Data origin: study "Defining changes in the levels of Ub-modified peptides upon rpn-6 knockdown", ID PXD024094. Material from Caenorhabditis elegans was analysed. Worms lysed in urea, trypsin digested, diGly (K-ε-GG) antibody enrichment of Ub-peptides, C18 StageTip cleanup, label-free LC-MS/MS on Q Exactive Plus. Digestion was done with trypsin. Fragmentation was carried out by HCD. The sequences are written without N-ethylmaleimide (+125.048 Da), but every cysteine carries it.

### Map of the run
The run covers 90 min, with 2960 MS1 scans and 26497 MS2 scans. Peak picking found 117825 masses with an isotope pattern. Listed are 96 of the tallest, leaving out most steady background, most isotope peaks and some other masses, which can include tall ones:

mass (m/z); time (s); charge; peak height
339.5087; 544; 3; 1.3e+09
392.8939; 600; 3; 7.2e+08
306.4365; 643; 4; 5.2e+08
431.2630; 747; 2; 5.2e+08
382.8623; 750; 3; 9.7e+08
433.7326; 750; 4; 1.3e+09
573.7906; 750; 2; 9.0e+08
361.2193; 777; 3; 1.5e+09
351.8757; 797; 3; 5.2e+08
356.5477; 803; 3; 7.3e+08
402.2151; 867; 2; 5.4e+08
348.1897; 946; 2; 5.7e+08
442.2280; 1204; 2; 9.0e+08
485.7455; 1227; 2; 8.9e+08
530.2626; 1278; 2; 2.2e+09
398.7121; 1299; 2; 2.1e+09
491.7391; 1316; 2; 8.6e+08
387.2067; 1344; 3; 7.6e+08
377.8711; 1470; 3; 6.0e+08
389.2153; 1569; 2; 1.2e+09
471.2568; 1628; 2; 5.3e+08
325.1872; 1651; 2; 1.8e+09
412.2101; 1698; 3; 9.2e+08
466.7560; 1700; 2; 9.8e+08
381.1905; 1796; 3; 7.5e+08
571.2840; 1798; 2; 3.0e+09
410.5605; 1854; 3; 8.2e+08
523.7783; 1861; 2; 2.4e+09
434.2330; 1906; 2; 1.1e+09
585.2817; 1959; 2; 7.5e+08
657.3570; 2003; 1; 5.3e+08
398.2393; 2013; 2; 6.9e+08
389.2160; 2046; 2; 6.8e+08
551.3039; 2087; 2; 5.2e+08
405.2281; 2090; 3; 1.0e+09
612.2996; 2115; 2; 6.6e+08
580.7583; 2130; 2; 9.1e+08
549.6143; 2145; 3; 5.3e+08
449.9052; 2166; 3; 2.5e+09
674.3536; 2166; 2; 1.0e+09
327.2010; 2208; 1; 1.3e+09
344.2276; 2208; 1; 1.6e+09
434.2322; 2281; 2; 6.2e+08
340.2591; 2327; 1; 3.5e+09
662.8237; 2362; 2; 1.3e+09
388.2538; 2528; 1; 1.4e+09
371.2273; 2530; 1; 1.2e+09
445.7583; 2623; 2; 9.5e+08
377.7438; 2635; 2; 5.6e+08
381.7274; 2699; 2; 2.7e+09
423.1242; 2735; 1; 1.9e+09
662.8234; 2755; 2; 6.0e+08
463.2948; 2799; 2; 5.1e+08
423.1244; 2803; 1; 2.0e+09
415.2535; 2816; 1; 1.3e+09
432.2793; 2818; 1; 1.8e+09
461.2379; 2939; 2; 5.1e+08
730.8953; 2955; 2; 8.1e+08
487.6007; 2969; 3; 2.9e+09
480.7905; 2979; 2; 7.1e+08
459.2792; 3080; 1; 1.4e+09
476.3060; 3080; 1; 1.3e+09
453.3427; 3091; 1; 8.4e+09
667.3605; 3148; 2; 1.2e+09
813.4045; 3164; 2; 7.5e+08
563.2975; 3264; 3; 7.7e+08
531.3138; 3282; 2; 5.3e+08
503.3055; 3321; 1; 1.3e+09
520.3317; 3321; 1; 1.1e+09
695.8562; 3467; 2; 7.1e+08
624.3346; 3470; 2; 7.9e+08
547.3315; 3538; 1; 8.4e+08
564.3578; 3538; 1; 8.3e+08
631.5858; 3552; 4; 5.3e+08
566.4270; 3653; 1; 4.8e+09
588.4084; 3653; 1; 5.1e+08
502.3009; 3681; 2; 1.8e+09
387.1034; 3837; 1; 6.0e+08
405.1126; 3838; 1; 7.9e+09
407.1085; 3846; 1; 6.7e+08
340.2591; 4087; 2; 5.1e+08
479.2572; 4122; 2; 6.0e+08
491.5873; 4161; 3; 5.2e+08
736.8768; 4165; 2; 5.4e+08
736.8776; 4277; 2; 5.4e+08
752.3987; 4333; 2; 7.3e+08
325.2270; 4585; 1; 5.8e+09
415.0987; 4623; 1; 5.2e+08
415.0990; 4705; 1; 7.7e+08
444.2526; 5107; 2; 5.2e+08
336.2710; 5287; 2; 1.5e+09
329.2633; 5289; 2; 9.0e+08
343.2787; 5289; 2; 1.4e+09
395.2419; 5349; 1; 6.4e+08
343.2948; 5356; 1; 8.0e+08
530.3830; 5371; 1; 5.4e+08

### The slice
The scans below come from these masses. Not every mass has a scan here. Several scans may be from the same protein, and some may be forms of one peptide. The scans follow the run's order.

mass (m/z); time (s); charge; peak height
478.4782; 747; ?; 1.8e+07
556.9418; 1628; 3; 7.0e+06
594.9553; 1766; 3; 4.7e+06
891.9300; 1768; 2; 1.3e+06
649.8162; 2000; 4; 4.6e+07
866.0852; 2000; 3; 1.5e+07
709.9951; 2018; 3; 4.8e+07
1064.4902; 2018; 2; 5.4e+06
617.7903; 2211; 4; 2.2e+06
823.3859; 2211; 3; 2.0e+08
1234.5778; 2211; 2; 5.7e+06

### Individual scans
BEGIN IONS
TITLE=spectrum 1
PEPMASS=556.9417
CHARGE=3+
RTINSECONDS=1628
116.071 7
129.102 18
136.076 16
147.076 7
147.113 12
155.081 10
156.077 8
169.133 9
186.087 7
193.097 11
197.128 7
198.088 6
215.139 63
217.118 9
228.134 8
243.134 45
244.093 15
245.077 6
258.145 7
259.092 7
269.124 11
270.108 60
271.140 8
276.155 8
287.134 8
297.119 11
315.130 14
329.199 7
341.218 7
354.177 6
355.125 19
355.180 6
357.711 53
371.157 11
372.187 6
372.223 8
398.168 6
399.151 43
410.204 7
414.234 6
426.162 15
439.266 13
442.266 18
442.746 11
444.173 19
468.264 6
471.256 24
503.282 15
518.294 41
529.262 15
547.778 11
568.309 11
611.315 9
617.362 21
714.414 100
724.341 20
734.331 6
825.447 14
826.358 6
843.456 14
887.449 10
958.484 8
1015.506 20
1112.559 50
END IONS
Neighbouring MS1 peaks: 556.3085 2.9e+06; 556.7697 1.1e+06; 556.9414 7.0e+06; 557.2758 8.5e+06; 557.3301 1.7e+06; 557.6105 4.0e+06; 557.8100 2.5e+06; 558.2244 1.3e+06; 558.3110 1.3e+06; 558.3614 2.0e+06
Suggested sequence: IEEGGAPGDEPVK(+114.04)EK
Estimated probability: 0.99
Protein: Caveolin-1 (cav-1, Q94051)
Matched peaks: 147.11 = y1+ | 276.16 = y2+ | 518.29 = y3+ | 617.36 = y4+ | 714.41 = y5+ | 357.71 = y5++ | 843.46 = y6+ | 958.48 = y7+ | 1015.51 = y8+ | 1112.56 = y9+ | 243.13 = b2+ | 826.36 = b9+ | 129.10 = y1-H2O+ | 258.15 = y2-H2O+ | 825.45 = y6-H2O+ | 547.78 = y9-H2O++ | 215.14 = a2+ | 155.08 = internal PG | 169.13 = internal PV-CO | 186.09 = internal GGA | 197.13 = internal PV | 244.09 = internal EGG | 245.08 = internal DE | 259.09 = internal EE | 270.11 = internal PGD | 315.13 = internal EGGA | 354.18 = internal K(+114.04)E-H2O | 372.19 = internal K(+114.04)E | 399.15 = internal PGDE | 439.27 = internal PVK(+114.04) | 471.26 = internal VK(+114.04)E | 568.31 = internal EPVK(+114.04)

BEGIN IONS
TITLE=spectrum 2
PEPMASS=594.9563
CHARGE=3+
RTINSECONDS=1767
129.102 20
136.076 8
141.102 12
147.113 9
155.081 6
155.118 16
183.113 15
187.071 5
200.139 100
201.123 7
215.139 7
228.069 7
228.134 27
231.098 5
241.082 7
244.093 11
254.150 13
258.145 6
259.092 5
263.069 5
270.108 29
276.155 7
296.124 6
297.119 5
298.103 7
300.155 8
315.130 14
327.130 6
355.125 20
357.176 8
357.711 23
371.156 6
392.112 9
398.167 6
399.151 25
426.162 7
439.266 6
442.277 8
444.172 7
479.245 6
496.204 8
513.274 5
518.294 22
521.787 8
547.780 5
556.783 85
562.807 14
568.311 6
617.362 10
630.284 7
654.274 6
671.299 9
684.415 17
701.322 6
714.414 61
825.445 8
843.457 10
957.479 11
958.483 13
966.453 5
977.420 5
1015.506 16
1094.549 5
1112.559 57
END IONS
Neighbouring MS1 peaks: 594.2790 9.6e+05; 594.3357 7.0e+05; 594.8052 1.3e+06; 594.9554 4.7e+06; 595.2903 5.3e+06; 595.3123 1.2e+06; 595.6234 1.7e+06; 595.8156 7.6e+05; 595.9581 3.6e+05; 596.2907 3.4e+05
Relative to scan 1, this peptide measures about 114.04 Da heavier. Recurring here: scan 1's y3+, y4+, y5+, y5++, y6+, y7+, y8+ and y9+. Moved by the same mass: that scan's b2+ to 357.18 (b3+ here).
Suggested sequence: NIEEGGAPGDEPVK(+114.04)EK
Estimated probability: 0.99
Protein: Caveolin-1 (cav-1, Q94051)
Matched peaks: 147.11 = y1+ | 276.16 = y2+ | 518.29 = y3+ | 617.36 = y4+ | 714.41 = y5+ | 357.71 = y5++ | 843.46 = y6+ | 958.48 = y7+ | 1015.51 = y8+ | 1112.56 = y9+ | 556.78 = y9++ | 228.13 = b2+ | 357.18 = b3+ | 671.30 = b7+ | 129.10 = y1-H2O+ | 258.15 = y2-H2O+ | 825.45 = y6-H2O+ | 1094.55 = y9-H2O+ | 547.78 = y9-H2O++ | 654.27 = b7-NH3+ | 200.14 = a2+ | 155.08 = internal PG | 187.07 = internal EG | 231.10 = internal EE-CO | 241.08 = internal EE-H2O | 244.09 = internal EGG | 259.09 = internal EE | 270.11 = internal PGD | 315.13 = internal EGGA | 399.15 = internal PGDE | 439.27 = internal PVK(+114.04) | 496.20 = internal PGDEP | 568.31 = internal EPVK(+114.04)

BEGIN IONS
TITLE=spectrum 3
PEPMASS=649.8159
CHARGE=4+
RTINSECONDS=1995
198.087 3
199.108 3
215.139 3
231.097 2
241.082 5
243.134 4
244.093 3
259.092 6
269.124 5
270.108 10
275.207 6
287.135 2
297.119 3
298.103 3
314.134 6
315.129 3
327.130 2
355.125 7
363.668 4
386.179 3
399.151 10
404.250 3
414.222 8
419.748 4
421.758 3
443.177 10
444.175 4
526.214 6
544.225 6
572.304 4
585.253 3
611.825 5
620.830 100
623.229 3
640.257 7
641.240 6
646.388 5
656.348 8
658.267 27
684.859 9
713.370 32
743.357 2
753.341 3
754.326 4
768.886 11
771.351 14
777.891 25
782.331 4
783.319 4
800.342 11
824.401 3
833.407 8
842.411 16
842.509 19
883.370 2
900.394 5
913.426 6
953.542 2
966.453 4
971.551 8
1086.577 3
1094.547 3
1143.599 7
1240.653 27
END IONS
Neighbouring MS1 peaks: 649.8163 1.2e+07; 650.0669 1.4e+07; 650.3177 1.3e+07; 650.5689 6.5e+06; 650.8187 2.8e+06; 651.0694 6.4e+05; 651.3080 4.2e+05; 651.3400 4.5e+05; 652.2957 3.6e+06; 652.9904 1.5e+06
Suggested sequence: AAPTDETNIEEGGAPGDEPVK(+114.04)EKK
Estimated probability: 0.98
Protein: Caveolin-1 (cav-1, Q94051)
Matched peaks: 275.21 = y2+ | 404.25 = y3+ | 646.39 = y4+ | 842.51 = y6+ | 421.76 = y6++ | 971.55 = y7+ | 1086.58 = y8+ | 1143.60 = y9+ | 572.30 = y9++ | 1240.65 = y10+ | 620.83 = y10++ | 414.22 = y10+++ | 656.35 = y11++ | 684.86 = y12++ | 713.37 = y13++ | 777.89 = y14++ | 842.41 = y15++ | 585.25 = b6+ | 800.34 = b8+ | 913.43 = b9+ | 953.54 = y7-H2O+ | 611.83 = y10-H2O++ | 768.89 = y14-H2O++ | 833.41 = y15-H2O++ | 782.33 = b8-H2O+ | 783.32 = b8-NH3+ | 199.11 = internal PT | 215.14 = internal IE-CO | 231.10 = internal ET | 241.08 = internal EE-H2O | 243.13 = internal IE | 244.09 = internal EGG | 259.09 = internal EE | 270.11 = internal PGD | 314.13 = internal PTD | 315.13 = internal EGGA | 399.15 = internal PGDE | 443.18 = internal PTDE | 544.23 = internal PTDET | 658.27 = internal PTDETN

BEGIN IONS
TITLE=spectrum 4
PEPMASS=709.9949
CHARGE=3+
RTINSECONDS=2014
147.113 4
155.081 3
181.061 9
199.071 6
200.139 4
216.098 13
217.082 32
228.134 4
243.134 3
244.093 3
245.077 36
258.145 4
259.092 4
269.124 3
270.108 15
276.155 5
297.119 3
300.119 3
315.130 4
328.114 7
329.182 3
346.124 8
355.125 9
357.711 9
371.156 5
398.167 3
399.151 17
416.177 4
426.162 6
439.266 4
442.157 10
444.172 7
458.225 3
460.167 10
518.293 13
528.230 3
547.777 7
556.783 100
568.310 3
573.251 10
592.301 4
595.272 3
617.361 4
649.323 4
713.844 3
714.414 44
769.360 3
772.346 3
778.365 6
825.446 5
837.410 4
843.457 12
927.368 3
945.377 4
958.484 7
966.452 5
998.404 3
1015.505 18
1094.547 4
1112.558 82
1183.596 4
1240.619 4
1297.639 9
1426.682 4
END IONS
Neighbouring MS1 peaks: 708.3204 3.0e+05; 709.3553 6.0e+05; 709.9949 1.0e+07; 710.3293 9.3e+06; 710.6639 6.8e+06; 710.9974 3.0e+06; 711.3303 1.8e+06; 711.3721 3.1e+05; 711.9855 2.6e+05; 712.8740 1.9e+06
Relative to scan 2, this peptide measures about 345.12 Da heavier. The peaks in common include that scan's y4+, y5+, y5++, y6+, y7+, y8+, y9+ and y9++. Moved by the same mass: scan 2's b2+ to 573.25 (b5+ here).
Suggested sequence: DETNIEEGGAPGDEPVK(+114.04)EK
Estimated probability: 0.99
Protein: Caveolin-1 (cav-1, Q94051)
Matched peaks: 147.11 = y1+ | 276.16 = y2+ | 518.29 = y3+ | 617.36 = y4+ | 714.41 = y5+ | 357.71 = y5++ | 843.46 = y6+ | 958.48 = y7+ | 1015.51 = y8+ | 1112.56 = y9+ | 556.78 = y9++ | 1183.60 = y10+ | 592.30 = y10++ | 1240.62 = y11+ | 1297.64 = y12+ | 649.32 = y12++ | 1426.68 = y13+ | 713.84 = y13++ | 778.37 = y14++ | 245.08 = b2+ | 346.12 = b3+ | 460.17 = b4+ | 573.25 = b5+ | 945.38 = b9+ | 258.15 = y2-H2O+ | 825.45 = y6-H2O+ | 1094.55 = y9-H2O+ | 547.78 = y9-H2O++ | 769.36 = y14-H2O++ | 328.11 = b3-H2O+ | 442.16 = b4-H2O+ | 927.37 = b9-H2O+ | 998.40 = b10-H2O+ | 217.08 = a2+ | 155.08 = internal PG | 200.14 = internal NI-CO | 216.10 = internal TN | 228.13 = internal NI | 243.13 = internal IE | 244.09 = internal EGG | 259.09 = internal EE | 270.11 = internal PGD | 315.13 = internal EGGA | 329.18 = internal TNI | 399.15 = internal PGDE | 439.27 = internal PVK(+114.04) | 458.23 = internal ETNI | 568.31 = internal EPVK(+114.04) | 595.27 = internal PGDEPV

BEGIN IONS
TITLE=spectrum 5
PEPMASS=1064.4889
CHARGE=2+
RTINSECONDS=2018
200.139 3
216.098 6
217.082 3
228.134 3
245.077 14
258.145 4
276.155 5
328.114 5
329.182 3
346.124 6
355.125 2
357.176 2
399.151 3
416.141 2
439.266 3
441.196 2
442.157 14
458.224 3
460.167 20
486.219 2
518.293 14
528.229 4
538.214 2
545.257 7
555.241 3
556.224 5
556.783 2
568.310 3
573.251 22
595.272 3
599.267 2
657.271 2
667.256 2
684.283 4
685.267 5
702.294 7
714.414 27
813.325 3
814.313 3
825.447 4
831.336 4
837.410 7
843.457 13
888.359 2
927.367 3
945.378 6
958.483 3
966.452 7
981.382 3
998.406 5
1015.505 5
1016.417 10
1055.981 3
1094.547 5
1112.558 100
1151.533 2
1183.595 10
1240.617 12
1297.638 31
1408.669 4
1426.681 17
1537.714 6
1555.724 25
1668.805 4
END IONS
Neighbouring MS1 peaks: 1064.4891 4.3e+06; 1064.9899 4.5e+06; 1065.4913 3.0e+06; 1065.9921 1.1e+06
Same neutral mass as scan 4, at another charge and at about the same time. The peaks in common include scan 4's y7+, y8+, y9+, y9++, y10+, y11+, y12+ and y13+.
Suggested sequence: DETNIEEGGAPGDEPVK(+114.04)EK
Estimated probability: 0.99
Protein: Caveolin-1 (cav-1, Q94051)
Matched peaks: 276.16 = y2+ | 518.29 = y3+ | 714.41 = y5+ | 843.46 = y6+ | 958.48 = y7+ | 1015.51 = y8+ | 1112.56 = y9+ | 556.78 = y9++ | 1183.60 = y10+ | 1240.62 = y11+ | 1297.64 = y12+ | 1426.68 = y13+ | 1555.72 = y14+ | 1668.81 = y15+ | 245.08 = b2+ | 346.12 = b3+ | 460.17 = b4+ | 573.25 = b5+ | 702.29 = b6+ | 831.34 = b7+ | 888.36 = b8+ | 945.38 = b9+ | 1016.42 = b10+ | 258.15 = y2-H2O+ | 825.45 = y6-H2O+ | 1094.55 = y9-H2O+ | 1408.67 = y13-H2O+ | 1537.71 = y14-H2O+ | 328.11 = b3-H2O+ | 442.16 = b4-H2O+ | 555.24 = b5-H2O+ | 556.22 = b5-NH3+ | 684.28 = b6-H2O+ | 685.27 = b6-NH3+ | 813.33 = b7-H2O+ | 814.31 = b7-NH3+ | 927.37 = b9-H2O+ | 998.41 = b10-H2O+ | 217.08 = a2+ | 545.26 = a5+ | 1055.98 = prec-NH3++ | 200.14 = internal NI-CO | 216.10 = internal TN | 228.13 = internal NI | 329.18 = internal TNI | 357.18 = internal NIE | 399.15 = internal PGDE | 439.27 = internal PVK(+114.04) | 441.20 = internal DEPV | 458.22 = internal ETNI | 486.22 = internal NIEE | 568.31 = internal EPVK(+114.04) | 595.27 = internal PGDEPV

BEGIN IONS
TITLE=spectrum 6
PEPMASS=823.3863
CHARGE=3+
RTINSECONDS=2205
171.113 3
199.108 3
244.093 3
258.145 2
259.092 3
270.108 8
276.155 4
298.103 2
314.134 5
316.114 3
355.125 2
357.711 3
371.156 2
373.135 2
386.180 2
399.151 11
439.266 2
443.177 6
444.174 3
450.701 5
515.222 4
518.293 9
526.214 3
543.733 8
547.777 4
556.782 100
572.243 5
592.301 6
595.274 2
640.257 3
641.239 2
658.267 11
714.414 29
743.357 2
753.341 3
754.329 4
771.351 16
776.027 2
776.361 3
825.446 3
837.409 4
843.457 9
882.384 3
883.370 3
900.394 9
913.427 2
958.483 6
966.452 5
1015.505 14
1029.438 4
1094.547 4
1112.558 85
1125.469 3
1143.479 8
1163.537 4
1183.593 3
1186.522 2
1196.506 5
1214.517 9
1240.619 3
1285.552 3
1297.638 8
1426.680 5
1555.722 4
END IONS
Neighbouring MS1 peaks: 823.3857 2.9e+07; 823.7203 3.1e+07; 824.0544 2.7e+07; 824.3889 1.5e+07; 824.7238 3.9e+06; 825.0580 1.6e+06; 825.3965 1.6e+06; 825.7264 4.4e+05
Against scan 3, the neutral mass is about 128.10 Da lighter. The peaks in common include that scan's b9+. Shifted by that mass, divided by the ion's charge: that scan's y3+ to 276.16 (y2+ here), y4+ to 518.29 (y3+ here), y6+ to 714.41 (y5+ here), y6++ to 357.71 (y5++ here), y7+ to 843.46 (y6+ here).
Suggested sequence: AAPTDETNIEEGGAPGDEPVK(+114.04)EK
Estimated probability: 0.99
Protein: Caveolin-1 (cav-1, Q94051)
Matched peaks: 276.16 = y2+ | 518.29 = y3+ | 714.41 = y5+ | 357.71 = y5++ | 843.46 = y6+ | 958.48 = y7+ | 1015.51 = y8+ | 1112.56 = y9+ | 556.78 = y9++ | 1183.59 = y10+ | 592.30 = y10++ | 1240.62 = y11+ | 1297.64 = y12+ | 1426.68 = y13+ | 1555.72 = y14+ | 1163.54 = y21++ | 776.03 = y21+++ | 913.43 = b9+ | 1285.55 = b13+ | 258.15 = y2-H2O+ | 825.45 = y6-H2O+ | 1094.55 = y9-H2O+ | 547.78 = y9-H2O++ | 171.11 = internal PT-CO | 199.11 = internal PT | 244.09 = internal EGG | 259.09 = internal EE | 270.11 = internal PGD | 298.10 = internal EEG-H2O | 314.13 = internal PTD | 316.11 = internal EEG | 373.14 = internal EEGG | 399.15 = internal PGDE | 439.27 = internal PVK(+114.04) | 443.18 = internal PTDE | 595.27 = internal PGDEPV | 658.27 = internal PTDETN | 776.36 = y21+++ M+1

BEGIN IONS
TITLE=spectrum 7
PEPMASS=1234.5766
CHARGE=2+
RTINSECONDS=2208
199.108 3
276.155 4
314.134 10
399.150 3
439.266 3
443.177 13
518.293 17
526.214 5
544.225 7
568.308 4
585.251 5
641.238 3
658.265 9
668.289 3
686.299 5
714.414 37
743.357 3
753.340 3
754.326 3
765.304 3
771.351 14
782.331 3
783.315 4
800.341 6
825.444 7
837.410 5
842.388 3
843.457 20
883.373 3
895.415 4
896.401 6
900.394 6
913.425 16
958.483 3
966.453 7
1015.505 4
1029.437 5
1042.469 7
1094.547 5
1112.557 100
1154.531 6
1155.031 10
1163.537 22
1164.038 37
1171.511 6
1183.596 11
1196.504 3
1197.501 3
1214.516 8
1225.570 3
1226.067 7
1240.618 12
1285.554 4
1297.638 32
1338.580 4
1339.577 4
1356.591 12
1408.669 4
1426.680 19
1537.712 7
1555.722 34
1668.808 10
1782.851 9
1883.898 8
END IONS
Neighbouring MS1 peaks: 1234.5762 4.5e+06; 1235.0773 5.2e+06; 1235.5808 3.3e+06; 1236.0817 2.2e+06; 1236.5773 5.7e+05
The same neutral mass as scan 6, in a different charge state and at about the same time. Recurring here: scan 6's y8+, y9+, y10+, y11+, y12+, y13+, y14+ and y21++.
Suggested sequence: AAPTDETNIEEGGAPGDEPVK(+114.04)EK
Estimated probability: 0.99
Protein: Caveolin-1 (cav-1, Q94051)
Matched peaks: 276.16 = y2+ | 518.29 = y3+ | 714.41 = y5+ | 843.46 = y6+ | 958.48 = y7+ | 1015.51 = y8+ | 1112.56 = y9+ | 1183.60 = y10+ | 1240.62 = y11+ | 1297.64 = y12+ | 1426.68 = y13+ | 1555.72 = y14+ | 1668.81 = y15+ | 1782.85 = y16+ | 1883.90 = y17+ | 1163.54 = y21++ | 585.25 = b6+ | 686.30 = b7+ | 800.34 = b8+ | 913.43 = b9+ | 1042.47 = b10+ | 1171.51 = b11+ | 1285.55 = b13+ | 1356.59 = b14+ | 825.44 = y6-H2O+ | 1094.55 = y9-H2O+ | 1408.67 = y13-H2O+ | 1537.71 = y14-H2O+ | 1154.53 = y21-H2O++ | 1155.03 = y21-NH3++ | 668.29 = b7-H2O+ | 782.33 = b8-H2O+ | 783.32 = b8-NH3+ | 895.42 = b9-H2O+ | 896.40 = b9-NH3+ | 1338.58 = b14-H2O+ | 1225.57 = prec-H2O++ | 1226.07 = prec-NH3++ | 199.11 = internal PT | 314.13 = internal PTD | 399.15 = internal PGDE | 439.27 = internal PVK(+114.04) | 443.18 = internal PTDE | 544.23 = internal PTDET | 568.31 = internal EPVK(+114.04) | 658.27 = internal PTDETN | 1164.04 = y21++ M+1 | 1339.58 = b14-H2O+ M+1

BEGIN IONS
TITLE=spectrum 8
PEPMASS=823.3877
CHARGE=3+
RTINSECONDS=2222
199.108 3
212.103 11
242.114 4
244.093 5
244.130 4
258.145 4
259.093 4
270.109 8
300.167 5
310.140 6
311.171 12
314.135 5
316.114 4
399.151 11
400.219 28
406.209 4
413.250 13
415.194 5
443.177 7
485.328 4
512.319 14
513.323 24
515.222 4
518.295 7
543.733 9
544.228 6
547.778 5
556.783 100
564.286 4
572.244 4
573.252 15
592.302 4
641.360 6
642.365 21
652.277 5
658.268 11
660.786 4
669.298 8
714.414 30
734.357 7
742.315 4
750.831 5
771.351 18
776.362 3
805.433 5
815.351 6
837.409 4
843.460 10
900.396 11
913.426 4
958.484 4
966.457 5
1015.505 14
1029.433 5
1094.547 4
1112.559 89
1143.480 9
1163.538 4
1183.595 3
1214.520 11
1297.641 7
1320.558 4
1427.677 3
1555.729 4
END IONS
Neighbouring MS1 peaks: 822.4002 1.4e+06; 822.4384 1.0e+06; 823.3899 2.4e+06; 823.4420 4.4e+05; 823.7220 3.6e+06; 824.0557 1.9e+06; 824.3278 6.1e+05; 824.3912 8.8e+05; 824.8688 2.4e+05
The same neutral mass as scan 7, at another charge and at about the same time. The peaks in common include scan 7's y6+, y7+, y8+, y9+, y10+, y12+, y14+ and y21++.
Suggested sequence: AAPTDETNIEEGGAPGDEPVK(+114.04)EK
Estimated probability: 0.85
Alternative assignments: AAPTDETNIEEGGAPGDEPVKEK(+114.04) - 0.05
Too few site-determining ions to place the modification firmly.
Protein: Caveolin-1 (cav-1, Q94051)
Matched peaks (best match): 518.30 = y3+ | 714.41 = y5+ | 843.46 = y6+ | 958.48 = y7+ | 1015.51 = y8+ | 1112.56 = y9+ | 556.78 = y9++ | 1183.60 = y10+ | 592.30 = y10++ | 1297.64 = y12+ | 1555.73 = y14+ | 1163.54 = y21++ | 913.43 = b9+ | 258.15 = y2-H2O+ | 1094.55 = y9-H2O+ | 547.78 = y9-H2O++ | 199.11 = internal PT | 244.09 = internal EGG | 259.09 = internal EE | 270.11 = internal PGD | 314.14 = internal PTD | 316.11 = internal EEG | 399.15 = internal PGDE | 443.18 = internal PTDE | 544.23 = internal PTDET | 658.27 = internal PTDETN

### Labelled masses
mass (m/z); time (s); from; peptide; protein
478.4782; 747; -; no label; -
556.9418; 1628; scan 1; IEEGGAPGDEPVK(+114.04)EK; cav-1
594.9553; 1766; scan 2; NIEEGGAPGDEPVK(+114.04)EK; cav-1
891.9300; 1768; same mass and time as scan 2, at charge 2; NIEEGGAPGDEPVK(+114.04)EK; cav-1
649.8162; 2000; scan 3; AAPTDETNIEEGGAPGDEPVK(+114.04)EKK; cav-1
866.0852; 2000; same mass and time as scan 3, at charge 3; AAPTDETNIEEGGAPGDEPVK(+114.04)EKK; cav-1
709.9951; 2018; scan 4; DETNIEEGGAPGDEPVK(+114.04)EK; cav-1
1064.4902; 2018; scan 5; DETNIEEGGAPGDEPVK(+114.04)EK; cav-1
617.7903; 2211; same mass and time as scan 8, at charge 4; AAPTDETNIEEGGAPGDEPVK(+114.04)EK (site uncertain); cav-1
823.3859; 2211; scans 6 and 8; AAPTDETNIEEGGAPGDEPVK(+114.04)EK; cav-1
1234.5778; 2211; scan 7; AAPTDETNIEEGGAPGDEPVK(+114.04)EK; cav-1

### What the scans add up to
- Scans 1, 2, 3, 4, 5, 6, 7 and 8: 5 peptides of Caveolin-1 (cav-1, Q94051). These scans cover residues 52-75 of its 235 residues.